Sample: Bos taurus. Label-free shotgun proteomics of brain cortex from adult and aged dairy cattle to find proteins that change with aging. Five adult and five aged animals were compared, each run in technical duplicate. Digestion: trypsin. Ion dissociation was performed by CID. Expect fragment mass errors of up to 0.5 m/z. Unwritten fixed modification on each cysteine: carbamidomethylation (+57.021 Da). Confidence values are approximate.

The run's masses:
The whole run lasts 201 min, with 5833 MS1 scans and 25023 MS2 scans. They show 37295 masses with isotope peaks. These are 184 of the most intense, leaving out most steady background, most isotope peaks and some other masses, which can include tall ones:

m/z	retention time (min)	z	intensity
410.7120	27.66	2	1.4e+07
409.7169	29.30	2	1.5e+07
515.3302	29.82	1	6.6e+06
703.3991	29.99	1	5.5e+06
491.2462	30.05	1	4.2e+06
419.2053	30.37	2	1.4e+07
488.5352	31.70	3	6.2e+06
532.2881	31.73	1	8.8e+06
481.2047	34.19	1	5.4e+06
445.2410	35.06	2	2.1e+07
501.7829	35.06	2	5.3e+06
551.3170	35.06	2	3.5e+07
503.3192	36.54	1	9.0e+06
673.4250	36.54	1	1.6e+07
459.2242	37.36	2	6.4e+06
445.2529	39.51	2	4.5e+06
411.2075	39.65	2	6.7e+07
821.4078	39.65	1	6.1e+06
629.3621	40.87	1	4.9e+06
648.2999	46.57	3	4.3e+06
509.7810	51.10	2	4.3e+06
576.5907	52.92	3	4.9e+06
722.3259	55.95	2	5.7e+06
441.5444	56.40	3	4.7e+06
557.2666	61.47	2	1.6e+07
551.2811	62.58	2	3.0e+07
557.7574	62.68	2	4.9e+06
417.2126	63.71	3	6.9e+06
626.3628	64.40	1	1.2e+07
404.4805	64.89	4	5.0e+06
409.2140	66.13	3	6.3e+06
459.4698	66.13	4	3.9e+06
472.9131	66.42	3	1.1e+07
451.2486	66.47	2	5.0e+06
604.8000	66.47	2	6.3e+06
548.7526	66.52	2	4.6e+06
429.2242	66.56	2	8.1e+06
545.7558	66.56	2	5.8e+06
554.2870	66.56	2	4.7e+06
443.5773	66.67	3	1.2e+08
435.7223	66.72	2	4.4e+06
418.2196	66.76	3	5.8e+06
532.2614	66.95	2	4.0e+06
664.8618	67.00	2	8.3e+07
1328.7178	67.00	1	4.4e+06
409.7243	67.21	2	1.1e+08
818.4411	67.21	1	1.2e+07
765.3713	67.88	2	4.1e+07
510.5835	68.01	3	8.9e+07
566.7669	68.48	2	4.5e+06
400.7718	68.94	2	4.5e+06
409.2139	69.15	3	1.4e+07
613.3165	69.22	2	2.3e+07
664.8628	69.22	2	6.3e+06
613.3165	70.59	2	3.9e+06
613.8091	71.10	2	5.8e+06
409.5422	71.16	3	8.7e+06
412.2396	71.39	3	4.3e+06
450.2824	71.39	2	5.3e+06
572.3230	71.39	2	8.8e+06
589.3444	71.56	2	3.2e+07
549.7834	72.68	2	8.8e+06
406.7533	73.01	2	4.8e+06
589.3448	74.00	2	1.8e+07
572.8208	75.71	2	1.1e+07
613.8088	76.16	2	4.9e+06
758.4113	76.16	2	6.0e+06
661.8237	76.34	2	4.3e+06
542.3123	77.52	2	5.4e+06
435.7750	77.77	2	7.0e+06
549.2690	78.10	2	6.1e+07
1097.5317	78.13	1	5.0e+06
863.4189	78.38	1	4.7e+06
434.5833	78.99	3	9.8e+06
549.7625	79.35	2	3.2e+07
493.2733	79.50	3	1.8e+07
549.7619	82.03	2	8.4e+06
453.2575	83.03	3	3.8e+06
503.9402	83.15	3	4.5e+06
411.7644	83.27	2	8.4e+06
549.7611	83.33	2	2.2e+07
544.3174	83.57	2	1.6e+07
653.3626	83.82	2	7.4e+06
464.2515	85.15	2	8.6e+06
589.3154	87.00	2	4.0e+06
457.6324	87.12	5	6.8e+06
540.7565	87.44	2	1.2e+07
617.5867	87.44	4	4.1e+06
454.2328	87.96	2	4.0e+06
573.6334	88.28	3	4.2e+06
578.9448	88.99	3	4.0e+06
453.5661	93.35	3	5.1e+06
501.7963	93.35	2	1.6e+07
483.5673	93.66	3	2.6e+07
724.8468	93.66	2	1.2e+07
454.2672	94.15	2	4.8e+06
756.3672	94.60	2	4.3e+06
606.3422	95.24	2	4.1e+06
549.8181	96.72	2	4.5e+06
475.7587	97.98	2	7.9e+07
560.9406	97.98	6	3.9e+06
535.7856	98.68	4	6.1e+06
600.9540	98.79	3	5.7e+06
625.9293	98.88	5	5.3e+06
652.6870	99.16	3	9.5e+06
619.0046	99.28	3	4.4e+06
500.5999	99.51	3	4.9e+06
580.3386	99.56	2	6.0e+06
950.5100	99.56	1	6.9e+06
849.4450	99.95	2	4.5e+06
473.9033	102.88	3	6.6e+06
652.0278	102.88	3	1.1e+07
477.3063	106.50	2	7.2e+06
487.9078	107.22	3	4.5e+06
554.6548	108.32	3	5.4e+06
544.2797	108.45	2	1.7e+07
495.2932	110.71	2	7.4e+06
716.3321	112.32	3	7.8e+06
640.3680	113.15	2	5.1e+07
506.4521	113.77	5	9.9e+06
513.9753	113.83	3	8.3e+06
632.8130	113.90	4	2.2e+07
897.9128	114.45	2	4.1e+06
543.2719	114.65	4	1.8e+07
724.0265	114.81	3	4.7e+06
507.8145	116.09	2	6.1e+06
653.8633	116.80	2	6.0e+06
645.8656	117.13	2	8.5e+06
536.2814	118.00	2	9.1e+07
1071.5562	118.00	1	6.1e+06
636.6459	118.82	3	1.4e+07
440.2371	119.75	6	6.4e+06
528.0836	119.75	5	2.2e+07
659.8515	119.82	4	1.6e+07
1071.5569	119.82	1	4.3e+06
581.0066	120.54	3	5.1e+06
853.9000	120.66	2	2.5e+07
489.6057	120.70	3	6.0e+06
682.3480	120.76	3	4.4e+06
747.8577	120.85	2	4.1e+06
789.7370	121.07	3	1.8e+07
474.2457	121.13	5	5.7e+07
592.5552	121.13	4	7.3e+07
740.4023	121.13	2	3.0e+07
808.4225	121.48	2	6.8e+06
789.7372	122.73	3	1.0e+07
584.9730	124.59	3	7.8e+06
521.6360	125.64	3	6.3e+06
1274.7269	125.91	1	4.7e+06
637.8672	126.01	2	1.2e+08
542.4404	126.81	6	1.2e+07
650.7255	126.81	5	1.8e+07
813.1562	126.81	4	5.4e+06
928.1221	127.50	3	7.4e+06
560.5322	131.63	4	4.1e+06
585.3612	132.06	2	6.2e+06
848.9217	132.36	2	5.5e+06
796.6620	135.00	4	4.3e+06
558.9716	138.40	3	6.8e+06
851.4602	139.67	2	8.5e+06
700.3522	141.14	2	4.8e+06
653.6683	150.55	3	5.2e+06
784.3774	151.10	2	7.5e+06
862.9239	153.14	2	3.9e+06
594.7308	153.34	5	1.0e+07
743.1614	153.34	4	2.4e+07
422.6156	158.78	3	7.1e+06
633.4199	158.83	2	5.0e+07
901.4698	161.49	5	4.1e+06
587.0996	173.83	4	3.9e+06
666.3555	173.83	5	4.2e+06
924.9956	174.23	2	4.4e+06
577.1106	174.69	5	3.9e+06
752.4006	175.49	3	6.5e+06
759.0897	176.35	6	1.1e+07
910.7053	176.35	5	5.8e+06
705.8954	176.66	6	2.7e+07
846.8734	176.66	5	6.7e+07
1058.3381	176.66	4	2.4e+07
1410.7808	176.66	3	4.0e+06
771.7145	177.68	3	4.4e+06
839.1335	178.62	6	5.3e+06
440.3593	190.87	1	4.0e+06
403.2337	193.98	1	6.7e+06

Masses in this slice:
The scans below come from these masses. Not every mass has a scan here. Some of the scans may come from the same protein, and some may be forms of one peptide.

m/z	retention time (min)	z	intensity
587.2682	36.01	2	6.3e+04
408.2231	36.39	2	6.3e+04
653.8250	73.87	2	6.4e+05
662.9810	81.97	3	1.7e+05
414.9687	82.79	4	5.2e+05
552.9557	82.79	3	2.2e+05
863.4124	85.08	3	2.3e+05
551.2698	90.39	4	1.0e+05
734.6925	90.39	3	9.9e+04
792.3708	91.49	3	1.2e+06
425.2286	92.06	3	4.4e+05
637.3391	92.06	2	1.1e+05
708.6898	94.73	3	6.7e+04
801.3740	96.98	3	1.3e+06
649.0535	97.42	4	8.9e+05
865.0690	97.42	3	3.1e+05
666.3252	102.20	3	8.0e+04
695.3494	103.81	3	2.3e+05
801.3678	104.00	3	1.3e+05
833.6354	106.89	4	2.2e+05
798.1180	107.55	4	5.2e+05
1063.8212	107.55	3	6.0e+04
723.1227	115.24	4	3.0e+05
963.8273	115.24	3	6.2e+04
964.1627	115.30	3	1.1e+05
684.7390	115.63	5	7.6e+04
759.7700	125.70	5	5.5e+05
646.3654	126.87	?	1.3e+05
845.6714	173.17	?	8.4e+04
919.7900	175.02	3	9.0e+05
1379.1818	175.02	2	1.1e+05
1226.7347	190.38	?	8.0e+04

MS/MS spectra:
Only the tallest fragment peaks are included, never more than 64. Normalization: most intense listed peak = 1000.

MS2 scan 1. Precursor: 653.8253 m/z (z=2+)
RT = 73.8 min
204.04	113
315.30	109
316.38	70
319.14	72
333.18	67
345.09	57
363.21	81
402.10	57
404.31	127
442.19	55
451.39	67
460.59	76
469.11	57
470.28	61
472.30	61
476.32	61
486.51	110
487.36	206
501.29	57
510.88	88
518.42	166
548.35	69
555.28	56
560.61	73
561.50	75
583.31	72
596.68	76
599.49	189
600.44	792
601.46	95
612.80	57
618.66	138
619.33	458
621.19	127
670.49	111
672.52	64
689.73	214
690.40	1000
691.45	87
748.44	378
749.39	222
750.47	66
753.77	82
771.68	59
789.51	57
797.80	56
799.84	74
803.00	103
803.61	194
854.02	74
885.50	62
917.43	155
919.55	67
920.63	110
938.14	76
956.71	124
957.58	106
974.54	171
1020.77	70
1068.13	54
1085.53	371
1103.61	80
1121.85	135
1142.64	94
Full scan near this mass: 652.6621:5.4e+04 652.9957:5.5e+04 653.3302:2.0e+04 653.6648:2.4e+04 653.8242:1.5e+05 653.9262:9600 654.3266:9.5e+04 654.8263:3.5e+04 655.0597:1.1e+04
Possible peptides:
1. QGFGNIATNAEGK, almost certain
Interpreted peaks:
690.40	y_7
600.44	b_6-NH3
619.33	y_6
1085.53	b_11-H2O
487.36	b_5-NH3
803.61	y_8
599.49	b_6-H2O
974.54	y_10 or b_10
518.42	y_5
917.43	y_9
1121.85	y_11
404.31	y_4
204.04	y_2
670.49	b_7-H2O
315.30	b_3-H2O or y_3-H2O
601.46	b_6-NH3 isotope
1142.64	b_12-H2O
691.45	y_7 isotope
561.50	y_11++
672.52	y_7-H2O
885.50	b_9-H2O
476.32	a_5
501.29	y_5-NH3
789.51	b_8

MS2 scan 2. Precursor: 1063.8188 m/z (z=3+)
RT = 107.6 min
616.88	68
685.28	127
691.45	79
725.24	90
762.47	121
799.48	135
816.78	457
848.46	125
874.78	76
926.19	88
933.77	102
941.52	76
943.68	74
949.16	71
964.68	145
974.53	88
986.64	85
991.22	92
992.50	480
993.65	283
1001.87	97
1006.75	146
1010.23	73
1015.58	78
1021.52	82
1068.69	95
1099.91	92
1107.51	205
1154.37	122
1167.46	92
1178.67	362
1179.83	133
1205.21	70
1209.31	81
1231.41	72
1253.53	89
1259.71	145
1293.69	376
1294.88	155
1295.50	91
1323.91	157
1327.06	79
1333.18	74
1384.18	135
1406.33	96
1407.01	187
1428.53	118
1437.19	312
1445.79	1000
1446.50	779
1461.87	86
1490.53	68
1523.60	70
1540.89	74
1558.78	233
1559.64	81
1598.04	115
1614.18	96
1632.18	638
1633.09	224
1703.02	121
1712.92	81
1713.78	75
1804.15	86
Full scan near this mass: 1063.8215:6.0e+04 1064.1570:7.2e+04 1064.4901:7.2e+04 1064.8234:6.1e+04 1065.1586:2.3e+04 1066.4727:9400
Possible peptides:
1. NGQPESEDKYHTTAPQLDADGSYFLYSR, almost certain
Interpreted peaks:
1445.79	y_25++
992.50	y_8
816.78	y_14++
1293.69	y_11
1178.67	y_10
993.65	y_8 isotope
1558.78	b_14
1107.51	y_9
1407.01	y_12
1323.91	y_23-H2O++
1294.88	y_11 isotope
1006.75	b_18++
1179.83	y_10 isotope
685.28	y_5
848.46	y_6
1703.02	y_15
1167.46	y_20++
1099.91	b_20++
1253.53	b_23++
974.53	y_8-H2O
1804.15	y_16
1021.52	y_18++
1559.64	b_14 isotope
1327.06	b_24++
1540.89	b_14-H2O
949.16	b_17++

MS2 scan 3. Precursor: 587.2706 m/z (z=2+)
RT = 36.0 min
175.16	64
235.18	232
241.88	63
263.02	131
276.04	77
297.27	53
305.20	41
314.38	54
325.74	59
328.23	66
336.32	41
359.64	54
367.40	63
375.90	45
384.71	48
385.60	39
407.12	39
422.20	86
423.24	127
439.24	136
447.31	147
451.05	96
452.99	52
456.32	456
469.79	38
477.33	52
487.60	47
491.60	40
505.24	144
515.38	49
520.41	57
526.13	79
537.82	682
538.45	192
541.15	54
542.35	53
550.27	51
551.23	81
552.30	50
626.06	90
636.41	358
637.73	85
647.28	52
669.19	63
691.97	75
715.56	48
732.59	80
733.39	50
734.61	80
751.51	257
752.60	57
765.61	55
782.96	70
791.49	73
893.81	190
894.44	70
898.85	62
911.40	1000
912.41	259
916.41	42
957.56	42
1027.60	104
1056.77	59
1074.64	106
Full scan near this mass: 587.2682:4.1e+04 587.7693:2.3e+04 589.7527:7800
Possible peptides:
1. VYCDMKTEK, almost certain
Interpreted peaks:
911.40	y_7
537.82	y_8++
456.32	y_7++
636.41	y_5
912.41	y_7 isotope
751.51	y_6
235.18	a_2
447.31	y_7-H2O++
505.24	y_4
263.02	b_2
423.24	b_3
1074.64	y_8
1027.60	b_8
276.04	y_2
894.44	y_7-NH3
669.19	b_5
752.60	y_6 isotope

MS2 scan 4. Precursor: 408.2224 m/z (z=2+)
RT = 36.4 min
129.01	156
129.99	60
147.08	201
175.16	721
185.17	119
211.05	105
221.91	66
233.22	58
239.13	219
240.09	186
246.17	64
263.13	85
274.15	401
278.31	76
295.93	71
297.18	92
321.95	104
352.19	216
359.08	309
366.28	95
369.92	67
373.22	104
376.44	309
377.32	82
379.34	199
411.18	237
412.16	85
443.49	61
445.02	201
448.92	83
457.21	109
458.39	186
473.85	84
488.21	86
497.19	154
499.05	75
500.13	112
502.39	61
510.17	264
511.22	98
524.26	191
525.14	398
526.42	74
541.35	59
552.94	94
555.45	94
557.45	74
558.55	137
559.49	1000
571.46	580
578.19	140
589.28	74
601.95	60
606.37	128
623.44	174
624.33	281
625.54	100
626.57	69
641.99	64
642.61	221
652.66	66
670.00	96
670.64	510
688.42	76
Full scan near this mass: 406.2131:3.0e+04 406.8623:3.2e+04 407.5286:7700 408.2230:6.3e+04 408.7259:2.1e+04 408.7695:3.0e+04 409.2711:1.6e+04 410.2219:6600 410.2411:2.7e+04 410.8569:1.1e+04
Possible peptides:
1. QQAELAR, more likely than not
2. KQDATPR, less likely
Interpreted peaks for the first candidate:
559.49	y_5
175.16	y_1
359.08	y_3
624.33	b_6-NH3
239.13	b_2-H2O
623.44	b_6-H2O
457.21	b_4
488.21	y_4
246.17	y_2
541.35	y_5-H2O

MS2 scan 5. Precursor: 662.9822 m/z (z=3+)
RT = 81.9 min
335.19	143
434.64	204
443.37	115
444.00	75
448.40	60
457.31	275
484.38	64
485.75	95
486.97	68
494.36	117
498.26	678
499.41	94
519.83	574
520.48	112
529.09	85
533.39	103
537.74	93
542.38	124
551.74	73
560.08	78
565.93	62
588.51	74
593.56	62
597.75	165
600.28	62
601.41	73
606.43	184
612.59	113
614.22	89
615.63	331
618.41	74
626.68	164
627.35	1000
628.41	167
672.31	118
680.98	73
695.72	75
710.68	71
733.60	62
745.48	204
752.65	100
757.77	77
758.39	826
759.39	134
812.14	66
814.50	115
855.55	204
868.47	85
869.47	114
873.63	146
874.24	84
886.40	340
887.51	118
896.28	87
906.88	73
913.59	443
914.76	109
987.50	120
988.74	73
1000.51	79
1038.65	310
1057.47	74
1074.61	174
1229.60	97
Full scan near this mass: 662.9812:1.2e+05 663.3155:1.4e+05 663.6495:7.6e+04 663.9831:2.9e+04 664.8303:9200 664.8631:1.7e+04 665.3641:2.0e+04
Possible peptides:
1. IQKLESDVSTQMEYCR, almost certain
Interpreted peaks:
627.35	y_4
758.39	y_5
498.26	y_3
913.59	b_8
886.40	y_6
615.63	b_11++
457.31	b_8++
745.48	b_13++
606.43	b_11-H2O++
1074.61	y_8
628.41	y_4 isotope
873.63	y_14++
335.19	y_2
759.39	y_5 isotope
542.38	b_10-H2O++
987.50	y_7
887.51	y_6 isotope
494.36	y_7++
814.50	b_7
869.47	y_6-NH3
612.59	b_5
914.76	b_8 isotope
1229.60	b_11
499.41	y_3 isotope
537.74	y_8++
868.47	y_6-H2O
1000.51	b_9
444.00	y_6++
1057.47	y_8-NH3
680.98	b_12++
906.88	b_15++
448.40	b_8-H2O++

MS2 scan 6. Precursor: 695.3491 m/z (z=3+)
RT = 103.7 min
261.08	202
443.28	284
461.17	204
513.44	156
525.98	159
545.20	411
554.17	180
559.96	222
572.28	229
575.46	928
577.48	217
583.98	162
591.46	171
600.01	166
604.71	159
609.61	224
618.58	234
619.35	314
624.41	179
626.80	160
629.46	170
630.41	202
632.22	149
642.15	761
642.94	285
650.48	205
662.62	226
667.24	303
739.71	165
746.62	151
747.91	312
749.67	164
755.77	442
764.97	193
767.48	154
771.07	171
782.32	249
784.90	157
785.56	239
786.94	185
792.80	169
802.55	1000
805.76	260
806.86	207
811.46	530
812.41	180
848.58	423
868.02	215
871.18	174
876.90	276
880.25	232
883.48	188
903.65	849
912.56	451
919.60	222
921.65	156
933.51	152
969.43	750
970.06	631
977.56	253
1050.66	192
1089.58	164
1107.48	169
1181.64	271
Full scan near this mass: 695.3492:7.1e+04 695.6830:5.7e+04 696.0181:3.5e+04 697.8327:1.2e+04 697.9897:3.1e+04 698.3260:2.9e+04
Possible peptides:
1. GDKVTALYEGFTVQNEANK, almost certain
Interpreted peaks:
802.55	y_7
575.46	y_5
903.65	y_8
642.15	b_12++
969.43	b_18++
912.56	b_17++
755.77	b_14++
848.58	b_8
876.90	b_16++
1181.64	b_11
977.56	b_9
785.56	y_7-NH3
572.28	b_6
461.17	y_4
261.08	y_2
1050.66	y_9
591.46	b_11++
1107.48	y_10
792.80	y_14++
525.98	y_9++
746.62	b_14-H2O++

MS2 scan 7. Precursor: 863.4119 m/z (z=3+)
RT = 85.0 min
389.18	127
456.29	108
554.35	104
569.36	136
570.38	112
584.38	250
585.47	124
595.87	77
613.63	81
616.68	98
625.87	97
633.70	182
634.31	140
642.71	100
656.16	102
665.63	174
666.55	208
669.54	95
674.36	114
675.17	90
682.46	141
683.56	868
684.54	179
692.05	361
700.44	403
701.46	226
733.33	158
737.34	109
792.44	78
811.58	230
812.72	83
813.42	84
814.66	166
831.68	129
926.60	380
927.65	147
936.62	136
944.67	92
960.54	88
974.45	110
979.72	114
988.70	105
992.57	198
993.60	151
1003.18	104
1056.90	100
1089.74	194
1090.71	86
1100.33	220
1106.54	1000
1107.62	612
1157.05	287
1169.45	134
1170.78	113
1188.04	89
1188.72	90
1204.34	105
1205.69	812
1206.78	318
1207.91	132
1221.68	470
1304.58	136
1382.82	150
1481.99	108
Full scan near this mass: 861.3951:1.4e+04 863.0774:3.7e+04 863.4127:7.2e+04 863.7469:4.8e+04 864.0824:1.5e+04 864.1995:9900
Possible peptides:
1. GRQNQVQDNENVVN(deam)EYSSHLEK, about even
2. GRQNQVQDNEN(deam)VVNEYSSHLEK, less likely
3. GRQNQVQDN(deam)ENVVNEYSSHLEK, less likely
Interpreted peaks for the first candidate:
683.56	b_6
1107.62	y_9
1221.68	b_21++
700.44	y_6
926.60	b_8
692.05	b_12++
1157.05	b_20++
584.38	b_5
811.58	b_7
701.46	y_6 isotope
992.57	y_8
684.54	b_6 isotope
993.60	y_8 isotope
1382.82	b_12
927.65	b_8 isotope
682.46	y_6-H2O
979.72	b_17-H2O++
1481.99	b_13
456.29	b_4
988.70	b_17++
1003.18	y_17++
554.35	y_9++
642.71	b_11++
1188.04	y_20++
812.72	b_7 isotope
792.44	y_20+++

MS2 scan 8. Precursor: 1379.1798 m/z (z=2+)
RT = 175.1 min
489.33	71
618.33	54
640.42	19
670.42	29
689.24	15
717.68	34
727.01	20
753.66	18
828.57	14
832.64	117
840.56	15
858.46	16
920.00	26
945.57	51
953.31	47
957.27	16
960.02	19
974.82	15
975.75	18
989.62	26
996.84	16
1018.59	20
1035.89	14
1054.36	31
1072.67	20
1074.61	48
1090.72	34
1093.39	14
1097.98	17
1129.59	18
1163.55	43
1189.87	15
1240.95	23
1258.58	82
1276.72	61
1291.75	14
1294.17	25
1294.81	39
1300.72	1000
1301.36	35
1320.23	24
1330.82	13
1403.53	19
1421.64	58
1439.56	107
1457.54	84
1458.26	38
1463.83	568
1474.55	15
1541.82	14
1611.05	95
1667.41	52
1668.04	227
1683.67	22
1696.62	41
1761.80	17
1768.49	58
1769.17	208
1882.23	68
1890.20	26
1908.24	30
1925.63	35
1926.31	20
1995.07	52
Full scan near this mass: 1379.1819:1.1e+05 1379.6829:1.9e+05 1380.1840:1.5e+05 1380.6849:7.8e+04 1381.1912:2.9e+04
Possible peptides:
1. STLSLTCLITGFYPEEIDVEWQR, almost certain
Interpreted peaks:
1300.72	y_10
1463.83	y_11
1668.04	y_13
1769.17	y_14
832.64	y_6
1439.56	b_13-H2O
1611.05	y_12
1457.54	b_13
489.33	y_3
1276.72	b_12-H2O
618.33	y_4
1995.07	y_16
945.57	y_7
1074.61	y_8
1294.81	b_12
1090.72	b_10
717.68	y_5
989.62	b_9
1683.67	b_15

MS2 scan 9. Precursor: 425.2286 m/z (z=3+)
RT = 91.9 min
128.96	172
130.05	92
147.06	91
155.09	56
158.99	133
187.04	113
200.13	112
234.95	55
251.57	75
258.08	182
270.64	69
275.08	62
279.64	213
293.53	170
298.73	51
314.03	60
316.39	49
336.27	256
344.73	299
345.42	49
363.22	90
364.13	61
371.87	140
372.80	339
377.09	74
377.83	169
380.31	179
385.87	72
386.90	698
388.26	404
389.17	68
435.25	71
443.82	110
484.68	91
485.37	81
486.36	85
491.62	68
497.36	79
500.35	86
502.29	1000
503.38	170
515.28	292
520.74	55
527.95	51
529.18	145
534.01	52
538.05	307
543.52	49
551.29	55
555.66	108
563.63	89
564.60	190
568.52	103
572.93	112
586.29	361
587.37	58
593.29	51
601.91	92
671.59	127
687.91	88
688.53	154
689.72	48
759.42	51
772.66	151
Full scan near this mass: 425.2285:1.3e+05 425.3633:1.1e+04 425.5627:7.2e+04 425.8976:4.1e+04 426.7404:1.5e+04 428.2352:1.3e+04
Possible peptides:
1. AKWEAWNLQK, almost certain
Interpreted peaks:
502.29	y_4
386.90	b_6++
388.26	y_3
586.29	b_5
538.05	y_8++
344.73	y_5++
515.28	b_4
564.60	b_9++
258.08	b_4++ or y_2-NH3
380.31	y_6++
503.38	y_4 isotope
293.53	b_5++
377.83	b_6-H2O++
688.53	y_5
158.99	imm W
200.13	b_2
443.82	b_7++
601.91	y_9++
147.06	y_1
500.35	b_8++
497.36	b_4-H2O
389.17	y_3 isotope
275.08	y_2
587.37	b_5 isotope
759.42	y_6
689.72	y_5 isotope

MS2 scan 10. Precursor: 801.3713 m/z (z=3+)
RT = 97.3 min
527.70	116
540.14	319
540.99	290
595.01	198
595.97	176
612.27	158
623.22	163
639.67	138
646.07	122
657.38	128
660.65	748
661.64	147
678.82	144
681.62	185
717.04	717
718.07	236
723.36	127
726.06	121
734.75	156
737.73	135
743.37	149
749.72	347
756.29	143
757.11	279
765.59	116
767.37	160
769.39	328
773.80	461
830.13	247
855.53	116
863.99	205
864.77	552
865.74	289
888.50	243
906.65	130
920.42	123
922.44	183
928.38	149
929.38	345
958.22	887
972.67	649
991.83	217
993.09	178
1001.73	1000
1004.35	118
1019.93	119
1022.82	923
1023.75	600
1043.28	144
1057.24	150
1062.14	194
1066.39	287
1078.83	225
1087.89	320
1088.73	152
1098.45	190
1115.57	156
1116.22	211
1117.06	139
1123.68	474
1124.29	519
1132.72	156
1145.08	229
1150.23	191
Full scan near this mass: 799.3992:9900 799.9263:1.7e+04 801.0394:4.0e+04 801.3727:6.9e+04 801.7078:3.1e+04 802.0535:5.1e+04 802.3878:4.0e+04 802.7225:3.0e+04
Possible peptides:
1. NGGETSEMYLIQPEDSSKPYR picked at isotope +1, about even
2. N(deam)GGETSEMYLIQPEDSSKPYR, less likely
3. NGGETSEMYLIQ(deam)PEDSSKPYR, less likely
Interpreted peaks for the first candidate:
1022.82	y_17++
660.65	y_11++
717.04	y_12++
863.99	y_14++
1115.57	y_19++
928.38	y_15++

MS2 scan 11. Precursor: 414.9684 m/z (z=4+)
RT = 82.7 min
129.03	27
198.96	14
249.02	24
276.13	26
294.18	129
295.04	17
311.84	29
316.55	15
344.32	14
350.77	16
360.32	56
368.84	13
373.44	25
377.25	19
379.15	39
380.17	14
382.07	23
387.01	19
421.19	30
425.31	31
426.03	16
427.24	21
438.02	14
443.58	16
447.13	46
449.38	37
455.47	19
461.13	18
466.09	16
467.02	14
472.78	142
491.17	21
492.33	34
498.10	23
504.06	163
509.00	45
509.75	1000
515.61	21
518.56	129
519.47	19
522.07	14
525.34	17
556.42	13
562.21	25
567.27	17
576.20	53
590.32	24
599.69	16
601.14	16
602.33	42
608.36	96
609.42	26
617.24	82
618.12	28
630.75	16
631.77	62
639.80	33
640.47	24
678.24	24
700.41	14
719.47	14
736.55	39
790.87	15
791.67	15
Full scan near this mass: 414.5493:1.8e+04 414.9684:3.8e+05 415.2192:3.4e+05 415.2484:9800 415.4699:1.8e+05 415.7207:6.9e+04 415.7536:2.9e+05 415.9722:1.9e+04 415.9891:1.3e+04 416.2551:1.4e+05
Possible peptides:
1. IQHQDWLQGKEFK, almost certain
Interpreted peaks:
472.78	y_11+++
294.18	y_2
518.56	y_8++
608.36	y_5
379.15	b_3
736.55	y_6
639.80	y_10++
425.31	y_7++
311.84	b_5++
609.42	y_5 isotope
590.32	y_5-H2O
380.17	b_3 isotope

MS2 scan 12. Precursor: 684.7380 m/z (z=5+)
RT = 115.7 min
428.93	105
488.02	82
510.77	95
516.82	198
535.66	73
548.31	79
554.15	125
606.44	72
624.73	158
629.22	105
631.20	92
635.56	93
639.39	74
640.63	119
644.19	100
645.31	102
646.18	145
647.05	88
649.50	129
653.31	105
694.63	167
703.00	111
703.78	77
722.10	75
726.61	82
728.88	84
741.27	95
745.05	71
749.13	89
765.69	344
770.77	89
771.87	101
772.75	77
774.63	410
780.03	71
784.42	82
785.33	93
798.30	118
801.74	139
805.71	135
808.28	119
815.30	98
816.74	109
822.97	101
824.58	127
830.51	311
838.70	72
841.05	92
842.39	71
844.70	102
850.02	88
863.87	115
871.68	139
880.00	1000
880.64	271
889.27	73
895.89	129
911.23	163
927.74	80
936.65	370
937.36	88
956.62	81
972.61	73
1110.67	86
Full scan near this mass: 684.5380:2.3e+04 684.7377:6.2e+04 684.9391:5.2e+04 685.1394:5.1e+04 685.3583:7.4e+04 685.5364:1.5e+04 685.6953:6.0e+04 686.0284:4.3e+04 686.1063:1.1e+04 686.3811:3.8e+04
Possible peptides:
1. KPPDADGCLHADPDLGVLCPTGCKLQDTLVR picked at isotope +1, highly likely
Interpreted peaks:
880.00	b_17++
774.63	y_13++
936.65	b_18++
830.51	b_16++
880.64	y_15++
937.36	b_9-NH3
639.39	b_12++
972.61	y_8

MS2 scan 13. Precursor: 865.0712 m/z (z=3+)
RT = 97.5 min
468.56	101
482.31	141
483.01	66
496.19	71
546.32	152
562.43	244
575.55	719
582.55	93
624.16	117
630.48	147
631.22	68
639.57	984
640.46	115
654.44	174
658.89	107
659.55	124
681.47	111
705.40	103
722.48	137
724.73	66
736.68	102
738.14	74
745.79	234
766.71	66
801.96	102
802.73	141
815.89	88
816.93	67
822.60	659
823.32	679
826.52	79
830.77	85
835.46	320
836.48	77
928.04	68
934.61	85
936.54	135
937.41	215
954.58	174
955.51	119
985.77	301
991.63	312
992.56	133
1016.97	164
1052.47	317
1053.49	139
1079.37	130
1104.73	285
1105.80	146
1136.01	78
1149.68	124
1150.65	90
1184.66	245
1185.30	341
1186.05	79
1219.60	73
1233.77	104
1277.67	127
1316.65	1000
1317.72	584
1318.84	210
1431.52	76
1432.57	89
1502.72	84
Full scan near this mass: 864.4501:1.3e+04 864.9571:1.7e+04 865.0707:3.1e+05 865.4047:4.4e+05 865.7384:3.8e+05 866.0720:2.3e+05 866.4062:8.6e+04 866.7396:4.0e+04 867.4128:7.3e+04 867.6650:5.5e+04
Possible peptides:
1. KPPDADGCLHADPDLGVLCPTGCK, almost certain
Interpreted peaks:
1316.65	y_12
639.57	b_12++
822.60	y_23+++
1317.72	y_12 isotope
835.46	y_7
991.63	y_9
985.77	y_18++
1104.73	y_10
1184.66	y_22++
562.43	y_5
745.79	b_14++
954.58	b_9
546.32	b_10++
630.48	b_12-H2O++
1105.80	y_10 isotope
722.48	y_6
936.54	b_18++ or b_9-H2O
992.56	y_9 isotope
1277.67	b_12
955.51	b_9 isotope
681.47	b_7
658.89	y_12++
705.40	y_6-NH3
801.96	b_15++
736.68	b_14-H2O++
934.61	y_8
830.77	b_16++
1502.72	y_14
1136.01	y_21++
836.48	y_7 isotope
1219.60	y_11

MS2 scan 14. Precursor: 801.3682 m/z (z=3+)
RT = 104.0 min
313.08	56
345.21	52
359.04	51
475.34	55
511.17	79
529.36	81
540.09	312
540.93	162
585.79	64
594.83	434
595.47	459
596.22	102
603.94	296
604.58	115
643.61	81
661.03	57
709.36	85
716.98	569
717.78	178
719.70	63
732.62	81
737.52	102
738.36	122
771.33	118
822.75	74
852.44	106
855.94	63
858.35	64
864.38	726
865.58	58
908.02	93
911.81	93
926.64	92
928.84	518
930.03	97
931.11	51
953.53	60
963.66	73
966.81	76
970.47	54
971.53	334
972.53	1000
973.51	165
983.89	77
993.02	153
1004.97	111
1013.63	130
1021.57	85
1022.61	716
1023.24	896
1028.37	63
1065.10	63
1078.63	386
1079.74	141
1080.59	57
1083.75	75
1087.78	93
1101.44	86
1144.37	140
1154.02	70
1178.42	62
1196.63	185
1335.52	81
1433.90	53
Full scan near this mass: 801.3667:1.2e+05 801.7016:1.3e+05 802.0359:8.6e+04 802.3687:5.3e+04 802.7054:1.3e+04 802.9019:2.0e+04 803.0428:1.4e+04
Possible peptides:
1. N(deam)GGETSEMYLIQPEDSSKPYR, highly likely
Interpreted peaks:
864.38	y_14++
1022.61	y_17++
716.98	y_12++
928.84	y_15++
594.83	y_10-H2O++
1078.63	y_9
540.09	y_9++
603.94	y_10++
1196.63	b_11
1079.74	y_9 isotope
1144.37	y_20++
1013.63	y_17-H2O++
852.44	y_7
737.52	y_6
529.36	b_6-H2O
1083.75	b_10
953.53	b_9-NH3
970.47	b_9
359.04	b_4

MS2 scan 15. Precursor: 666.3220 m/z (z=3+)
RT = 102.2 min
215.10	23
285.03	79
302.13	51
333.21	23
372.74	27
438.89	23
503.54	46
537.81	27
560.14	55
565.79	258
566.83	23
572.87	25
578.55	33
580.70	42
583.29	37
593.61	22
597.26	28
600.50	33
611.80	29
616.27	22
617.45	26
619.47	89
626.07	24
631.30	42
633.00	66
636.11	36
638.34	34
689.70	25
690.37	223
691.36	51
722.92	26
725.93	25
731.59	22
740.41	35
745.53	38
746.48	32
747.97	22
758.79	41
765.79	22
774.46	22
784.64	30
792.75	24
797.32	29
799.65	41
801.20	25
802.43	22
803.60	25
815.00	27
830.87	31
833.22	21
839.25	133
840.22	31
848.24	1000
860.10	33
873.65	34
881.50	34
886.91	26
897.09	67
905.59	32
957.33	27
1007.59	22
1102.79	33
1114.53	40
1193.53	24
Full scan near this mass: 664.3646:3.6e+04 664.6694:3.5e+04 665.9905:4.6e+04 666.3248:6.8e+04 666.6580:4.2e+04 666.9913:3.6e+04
Possible peptides:
1. WDPYKQGFGNIATNAEGK picked at isotope +1, less likely
2. WDPYKQ(deam)GFGNIATNAEGK, less likely
3. WDPYKQGFGN(deam)IATNAEGK, less likely
Interpreted peaks for the first candidate:
848.24	y_16++
565.79	y_16+++
690.37	y_7 or b_5
839.25	y_16-H2O++
619.47	y_6
302.13	b_2
799.65	y_15++
905.59	y_17++
597.26	b_10++
803.60	y_8
1193.53	b_10
333.21	y_3

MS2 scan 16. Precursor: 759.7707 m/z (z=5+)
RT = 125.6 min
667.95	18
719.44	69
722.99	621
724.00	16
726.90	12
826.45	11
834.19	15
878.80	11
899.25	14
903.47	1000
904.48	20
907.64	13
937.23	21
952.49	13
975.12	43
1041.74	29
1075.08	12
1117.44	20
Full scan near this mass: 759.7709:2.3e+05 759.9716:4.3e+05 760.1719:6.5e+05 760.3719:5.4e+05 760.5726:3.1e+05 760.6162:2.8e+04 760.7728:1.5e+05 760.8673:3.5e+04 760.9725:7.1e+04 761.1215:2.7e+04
Possible peptides:
1. QASVGAGIPYSVPAWSCQMICGSGLKAVCLAAQSIR picked at isotope +1, less likely
2. QASVGAGIPYSVPAWSCQMICGSGLKAVCLAAQ(deam)SIR, less likely
3. QASVGAGIPYSVPAWSCQ(deam)MICGSGLKAVCLAAQSIR, less likely
4. Q(deam)ASVGAGIPYSVPAWSCQMICGSGLKAVCLAAQSIR, less likely
Interpreted peaks for the first candidate: none

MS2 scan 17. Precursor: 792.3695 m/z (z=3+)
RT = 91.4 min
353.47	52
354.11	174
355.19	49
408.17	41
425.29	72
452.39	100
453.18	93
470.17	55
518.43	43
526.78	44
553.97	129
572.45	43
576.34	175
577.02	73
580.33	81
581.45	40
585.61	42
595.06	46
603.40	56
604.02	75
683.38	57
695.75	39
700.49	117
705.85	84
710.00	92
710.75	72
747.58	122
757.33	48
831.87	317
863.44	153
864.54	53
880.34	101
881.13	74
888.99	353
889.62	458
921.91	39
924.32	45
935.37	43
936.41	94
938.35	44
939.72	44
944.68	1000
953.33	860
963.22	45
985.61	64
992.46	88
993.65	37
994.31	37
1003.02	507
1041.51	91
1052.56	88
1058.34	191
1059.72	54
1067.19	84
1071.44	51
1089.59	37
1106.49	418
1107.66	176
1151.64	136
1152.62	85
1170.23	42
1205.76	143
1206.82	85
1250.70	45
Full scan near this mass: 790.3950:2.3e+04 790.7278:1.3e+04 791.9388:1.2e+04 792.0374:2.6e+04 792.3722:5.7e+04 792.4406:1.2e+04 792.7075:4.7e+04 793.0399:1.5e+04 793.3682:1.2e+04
Possible peptides:
1. QNQVQDNEN(deam)VVNEYSSHLEK, about even
2. QNQVQDN(deam)ENVVNEYSSHLEK, less likely
3. QNQVQDNENVVN(deam)EYSSHLEK, less likely
4. QNQVQDNENVVNEYSSHLEK picked at isotope +1, less likely
Interpreted peaks for the first candidate:
953.33	y_16++
1003.02	y_17++
889.62	y_15++
1106.49	y_9
831.87	y_14++
1107.66	y_9 isotope
354.11	b_3-NH3
863.44	y_7
553.97	y_9++
700.49	y_6
1041.51	b_18-H2O++
992.46	y_8
1067.19	y_18++
580.33	b_5-H2O
603.40	y_10++
470.17	b_4
864.54	y_7 isotope
1071.44	b_9
355.19	b_3-NH3 isotope
938.35	b_8-H2O
581.45	b_5-H2O isotope
1089.59	y_9-NH3
993.65	y_8 isotope

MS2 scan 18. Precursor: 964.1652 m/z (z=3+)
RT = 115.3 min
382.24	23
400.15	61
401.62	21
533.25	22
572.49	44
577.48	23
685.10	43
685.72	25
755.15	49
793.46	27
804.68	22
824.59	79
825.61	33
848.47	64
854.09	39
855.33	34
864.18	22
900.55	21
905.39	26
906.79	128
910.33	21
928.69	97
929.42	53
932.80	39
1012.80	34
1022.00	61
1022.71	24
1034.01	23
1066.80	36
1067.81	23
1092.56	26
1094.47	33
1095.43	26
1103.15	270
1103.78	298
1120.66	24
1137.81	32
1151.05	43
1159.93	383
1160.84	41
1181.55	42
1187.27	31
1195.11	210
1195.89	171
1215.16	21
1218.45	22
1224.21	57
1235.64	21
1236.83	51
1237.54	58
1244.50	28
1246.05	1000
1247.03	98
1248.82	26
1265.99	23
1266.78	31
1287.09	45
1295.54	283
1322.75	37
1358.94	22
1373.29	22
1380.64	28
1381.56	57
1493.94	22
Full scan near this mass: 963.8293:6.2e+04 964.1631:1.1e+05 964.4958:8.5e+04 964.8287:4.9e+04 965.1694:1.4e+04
Possible peptides:
1. GDKVTALYEGFTVQNEANKYQLSVSK picked at isotope +1, more likely than not
2. GDKVTALYEGFTVQN(deam)EANKYQLSVSK, less likely
3. GDKVTALYEGFTVQ(deam)NEANKYQLSVSK, less likely
Interpreted peaks for the first candidate:
1246.05	y_22++
1159.93	y_20++
1295.54	y_23++
1103.15	y_19++
1195.11	y_21++
906.79	y_24+++
928.69	y_16++
848.47	b_8
400.15	b_4
1381.56	b_13
1181.55	b_11
1266.78	y_11
1380.64	y_12
382.24	b_4-H2O
533.25	y_5
804.68	y_14++
1235.64	b_22++

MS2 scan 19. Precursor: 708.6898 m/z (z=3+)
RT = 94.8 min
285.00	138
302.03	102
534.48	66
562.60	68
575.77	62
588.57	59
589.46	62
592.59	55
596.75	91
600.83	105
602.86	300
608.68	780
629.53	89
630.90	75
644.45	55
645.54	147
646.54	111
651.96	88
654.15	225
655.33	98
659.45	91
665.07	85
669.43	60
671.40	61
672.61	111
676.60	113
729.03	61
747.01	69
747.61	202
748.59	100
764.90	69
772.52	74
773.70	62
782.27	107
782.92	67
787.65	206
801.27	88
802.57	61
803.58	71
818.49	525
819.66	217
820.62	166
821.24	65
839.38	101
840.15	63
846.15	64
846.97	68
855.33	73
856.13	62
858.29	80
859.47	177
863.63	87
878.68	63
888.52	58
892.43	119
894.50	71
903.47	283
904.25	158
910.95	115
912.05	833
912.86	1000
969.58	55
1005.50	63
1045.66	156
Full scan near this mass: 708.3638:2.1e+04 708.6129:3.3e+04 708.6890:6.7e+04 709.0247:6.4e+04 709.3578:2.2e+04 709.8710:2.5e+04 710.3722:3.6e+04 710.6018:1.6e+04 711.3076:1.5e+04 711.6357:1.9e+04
Possible peptides:
1. WDPYKQGFGNIATNAEGKK, almost certain
Interpreted peaks:
912.05	y_17++
608.68	y_17+++
818.49	y_8 or b_6
654.15	y_13++ or b_11++
747.61	y_7
1045.66	y_10
782.27	y_15++
302.03	b_2
748.59	y_7 isotope
863.63	y_16++
1005.50	b_8-NH3
969.58	y_18++

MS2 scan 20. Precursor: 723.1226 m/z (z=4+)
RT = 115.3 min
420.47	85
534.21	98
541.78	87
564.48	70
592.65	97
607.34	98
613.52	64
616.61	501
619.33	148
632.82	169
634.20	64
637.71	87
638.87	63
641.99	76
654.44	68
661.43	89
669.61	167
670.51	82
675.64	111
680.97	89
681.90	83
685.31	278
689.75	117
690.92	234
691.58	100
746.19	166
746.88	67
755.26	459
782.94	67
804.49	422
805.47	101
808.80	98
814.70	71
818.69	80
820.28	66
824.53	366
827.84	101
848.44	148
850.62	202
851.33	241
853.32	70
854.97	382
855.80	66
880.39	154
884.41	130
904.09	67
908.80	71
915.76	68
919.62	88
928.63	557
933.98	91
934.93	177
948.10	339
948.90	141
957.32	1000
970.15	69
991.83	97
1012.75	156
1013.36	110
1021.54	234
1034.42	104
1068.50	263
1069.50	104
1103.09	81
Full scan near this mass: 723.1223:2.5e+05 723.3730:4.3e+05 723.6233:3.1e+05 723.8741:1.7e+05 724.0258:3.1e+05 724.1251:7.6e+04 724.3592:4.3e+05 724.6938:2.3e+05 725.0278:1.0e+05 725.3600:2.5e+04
Compared with scan 6, the neutral mass is about 805.44 Da heavier. Recurring here: scan 6's b_8 and b_12++. Moved by the same mass, divided by the ion's charge: scan 6's y_9++ to 928.63 (y_16++ here).
Possible peptides:
1. GDKVTALYEGFTVQNEANKYQLSVSK, almost certain
Interpreted peaks:
957.32	y_17++
928.63	y_16++
755.26	y_13++ or b_14++
804.49	y_14++
854.97	y_15++
824.53	y_7
948.10	y_17-H2O++
685.31	b_7
1021.54	y_18++
848.44	b_8
1034.42	b_10
691.58	b_13++
661.43	y_6
1103.09	y_19++
641.99	b_12++

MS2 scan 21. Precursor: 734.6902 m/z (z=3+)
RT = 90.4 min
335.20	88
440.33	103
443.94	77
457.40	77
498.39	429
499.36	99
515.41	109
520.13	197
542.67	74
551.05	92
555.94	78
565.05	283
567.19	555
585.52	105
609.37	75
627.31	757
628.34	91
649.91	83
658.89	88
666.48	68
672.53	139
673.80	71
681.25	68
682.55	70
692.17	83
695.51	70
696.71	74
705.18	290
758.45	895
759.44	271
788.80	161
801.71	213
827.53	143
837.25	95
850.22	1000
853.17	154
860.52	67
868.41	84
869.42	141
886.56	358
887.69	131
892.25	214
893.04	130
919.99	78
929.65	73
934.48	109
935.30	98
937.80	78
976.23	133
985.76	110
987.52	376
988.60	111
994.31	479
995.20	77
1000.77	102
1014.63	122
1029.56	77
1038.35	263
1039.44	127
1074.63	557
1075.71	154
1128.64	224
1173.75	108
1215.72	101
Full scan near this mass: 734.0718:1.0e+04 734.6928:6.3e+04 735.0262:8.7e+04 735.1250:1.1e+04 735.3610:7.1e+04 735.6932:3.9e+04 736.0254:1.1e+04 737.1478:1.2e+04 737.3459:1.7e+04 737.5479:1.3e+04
Relative to scan 5, this peptide measures about 215.12 Da heavier. The peaks in common include that scan's y_2, y_3, y_4, y_5, y_6, y_6++, y_7 and y_8. Shifted by that mass, divided by the ion's charge: that scan's b_5 to 827.53 (b_7 here), b_7 to 1029.56 (b_9 here), b_8 to 1128.64 (b_10 here), b_8++ to 565.05 (b_10++ here), b_9 to 1215.72 (b_11 here).
Possible peptides:
1. SKIQKLESDVSTQMEYCR, almost certain
Interpreted peaks:
758.45	y_5
627.31	y_4
1074.63	y_8
994.31	y_16++
498.39	y_3
987.52	y_7
886.56	y_6
565.05	b_10++
759.44	y_5 isotope
1128.64	b_10
788.80	b_14++
853.17	b_15++
1075.71	y_8 isotope
827.53	b_7
869.42	y_6-NH3
887.69	y_6 isotope
1014.63	b_17++
988.60	y_7 isotope
515.41	b_9++
934.48	b_16++
1173.75	y_9
585.52	b_5
440.33	b_4-NH3
1215.72	b_11
499.36	y_3 isotope
628.34	y_4 isotope
335.20	y_2
658.89	b_12++
868.41	y_6-H2O
937.80	y_15++
555.94	b_10-H2O++
457.40	b_4
443.94	y_6++
1029.56	b_9
609.37	y_4-H2O

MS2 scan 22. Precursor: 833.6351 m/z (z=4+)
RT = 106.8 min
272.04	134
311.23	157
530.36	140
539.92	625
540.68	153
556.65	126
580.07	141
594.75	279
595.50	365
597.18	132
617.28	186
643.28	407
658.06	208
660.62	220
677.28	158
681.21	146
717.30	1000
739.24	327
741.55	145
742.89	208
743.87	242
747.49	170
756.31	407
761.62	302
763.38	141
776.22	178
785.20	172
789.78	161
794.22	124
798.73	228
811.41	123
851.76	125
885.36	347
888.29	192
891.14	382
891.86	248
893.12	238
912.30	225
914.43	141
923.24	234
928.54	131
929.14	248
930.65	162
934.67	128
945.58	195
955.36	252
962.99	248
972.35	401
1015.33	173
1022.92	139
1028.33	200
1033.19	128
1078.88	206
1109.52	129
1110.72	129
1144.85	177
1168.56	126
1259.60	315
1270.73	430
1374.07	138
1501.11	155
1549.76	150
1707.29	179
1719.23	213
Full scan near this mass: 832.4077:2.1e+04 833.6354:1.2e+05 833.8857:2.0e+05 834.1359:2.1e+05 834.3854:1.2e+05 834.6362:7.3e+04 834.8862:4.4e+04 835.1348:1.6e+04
Possible peptides:
1. ECEEIIRNGGETSEMYLIQ(deam)PEDSSKPYR, less likely
2. ECEEIIR(cit)NGGETSEMYLIQPEDSSKPYR, less likely
3. ECEEIIRN(deam)GGETSEMYLIQPEDSSKPYR, less likely
Interpreted peaks for the first candidate:
717.30	y_12++
539.92	y_9++
1270.73	y_22-H2O++ or b_11-NH3
643.28	b_5-H2O
756.31	b_6-H2O
972.35	y_16++
891.14	y_23+++
1259.60	a_11
929.14	y_15++ or y_24+++
912.30	b_7-H2O
1144.85	y_20++
580.07	b_10++
1022.92	y_17++
272.04	b_2-H2O

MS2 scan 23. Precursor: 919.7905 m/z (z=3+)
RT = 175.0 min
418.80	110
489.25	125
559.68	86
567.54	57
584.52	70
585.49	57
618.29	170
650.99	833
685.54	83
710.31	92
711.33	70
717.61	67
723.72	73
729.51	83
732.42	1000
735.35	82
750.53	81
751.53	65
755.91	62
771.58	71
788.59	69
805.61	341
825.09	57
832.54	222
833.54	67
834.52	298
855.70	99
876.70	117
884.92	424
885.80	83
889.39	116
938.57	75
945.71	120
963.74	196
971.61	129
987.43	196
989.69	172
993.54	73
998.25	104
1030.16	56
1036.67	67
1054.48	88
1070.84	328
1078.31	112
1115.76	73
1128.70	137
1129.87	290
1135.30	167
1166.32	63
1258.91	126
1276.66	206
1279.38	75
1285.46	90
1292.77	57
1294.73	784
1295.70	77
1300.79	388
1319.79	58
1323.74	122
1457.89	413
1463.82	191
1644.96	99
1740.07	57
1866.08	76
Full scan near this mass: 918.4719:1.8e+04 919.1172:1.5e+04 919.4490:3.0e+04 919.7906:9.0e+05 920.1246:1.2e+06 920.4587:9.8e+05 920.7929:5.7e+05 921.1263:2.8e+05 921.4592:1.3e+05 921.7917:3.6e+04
Same neutral mass as scan 8, in a different charge state and at about the same time. Recurring here: that scan's b_13, y_3, y_4, y_5, y_6, y_7, y_10 and y_11.
Possible peptides:
1. STLSLTCLITGFYPEEIDVEWQR, almost certain
Interpreted peaks:
732.42	y_11++
650.99	y_10++
1294.73	b_12
884.92	y_14++
1457.89	b_13
1300.79	y_10
805.61	y_12++
1070.84	b_19++
834.52	y_13++
832.54	y_6
963.74	b_17++
1463.82	y_11
989.69	b_9
618.29	y_4
1135.30	b_20++
1128.70	y_18++
971.61	b_9-H2O
489.25	y_3
945.71	y_7
1078.31	y_17++
998.25	y_16++
1285.46	y_21++
729.51	b_13++
1295.70	b_12 isotope
723.72	y_11-H2O++
717.61	y_5

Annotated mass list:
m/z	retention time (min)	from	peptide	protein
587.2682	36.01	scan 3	VYCDMKTEK	FGB
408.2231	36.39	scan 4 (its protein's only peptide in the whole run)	QQAELAR (uncertain)	BFSP2, if the peptide is right (rests on one peptide)
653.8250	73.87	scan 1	QGFGNIATNAEGK	FGB
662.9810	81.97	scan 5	IQKLESDVSTQMEYCR	FGB
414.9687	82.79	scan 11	IQHQDWLQGKEFK	Ig-like domain-containing protein (A0A3Q1LPG0)
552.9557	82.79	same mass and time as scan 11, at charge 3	IQHQDWLQGKEFK	Ig-like domain-containing protein (A0A3Q1LPG0)
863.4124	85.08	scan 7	GRQNQVQDNENVVN(deam)EYSSHLEK (site uncertain)	FGB
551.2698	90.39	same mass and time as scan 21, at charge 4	SKIQKLESDVSTQMEYCR	FGB
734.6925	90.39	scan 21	SKIQKLESDVSTQMEYCR	FGB
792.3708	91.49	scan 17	QNQVQDNEN(deam)VVNEYSSHLEK (modification uncertain)	FGB
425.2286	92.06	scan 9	AKWEAWNLQK	ACBD7
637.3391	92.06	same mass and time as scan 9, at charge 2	AKWEAWNLQK	ACBD7
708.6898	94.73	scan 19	WDPYKQGFGNIATNAEGKK	FGB
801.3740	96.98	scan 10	NGGETSEMYLIQPEDSSKPYR picked at isotope +1 (modification uncertain)	a variant or close relative of FGB
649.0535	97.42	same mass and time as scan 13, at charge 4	KPPDADGCLHADPDLGVLCPTGCK	FGB
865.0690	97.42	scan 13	KPPDADGCLHADPDLGVLCPTGCK	FGB
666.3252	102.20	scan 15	WDPYKQGFGNIATNAEGK picked at isotope +1 (only a guess)	FGB, if the peptide is right
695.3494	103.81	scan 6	GDKVTALYEGFTVQNEANK	FGB
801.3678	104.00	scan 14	N(deam)GGETSEMYLIQPEDSSKPYR	a variant or close relative of FGB
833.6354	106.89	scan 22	ECEEIIRNGGETSEMYLIQ(deam)PEDSSKPYR (site uncertain)	a variant or close relative of FGB
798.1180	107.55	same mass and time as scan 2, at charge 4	NGQPESEDKYHTTAPQLDADGSYFLYSR	Ig-like domain-containing protein (A0A3Q1LPG0)
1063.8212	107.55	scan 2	NGQPESEDKYHTTAPQLDADGSYFLYSR	Ig-like domain-containing protein (A0A3Q1LPG0)
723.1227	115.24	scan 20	GDKVTALYEGFTVQNEANKYQLSVSK	FGB
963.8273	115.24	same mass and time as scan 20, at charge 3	GDKVTALYEGFTVQNEANKYQLSVSK	FGB
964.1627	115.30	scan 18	GDKVTALYEGFTVQNEANKYQLSVSK picked at isotope +1 (uncertain)	FGB
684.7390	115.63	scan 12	KPPDADGCLHADPDLGVLCPTGCKLQDTLVR picked at isotope +1	FGB
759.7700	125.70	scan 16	QASVGAGIPYSVPAWSCQMICGSGLKAVCLAAQSIR picked at isotope +1 (only a guess)	ACAT2, if the peptide is right
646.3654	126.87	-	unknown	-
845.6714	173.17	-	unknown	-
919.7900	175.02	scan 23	STLSLTCLITGFYPEEIDVEWQR	Ig-like domain-containing protein (A0A3Q1LPG0)
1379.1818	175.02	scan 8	STLSLTCLITGFYPEEIDVEWQR	Ig-like domain-containing protein (A0A3Q1LPG0)
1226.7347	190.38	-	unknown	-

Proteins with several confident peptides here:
- Scans 1, 3, 5, 6, 7, 10, 12, 13, 14, 17, 18, 19, 20, 21 and 22: 13 peptides of Fibrinogen beta chain (FGB, P02676) or of its close relatives. Scan 15 may belong here too.
- Scans 2, 8, 11 and 23: 3 peptides of Ig-like domain-containing protein (A0A3Q1LPG0). These scans cover residues 212-224 and 265-315 of its 423 residues.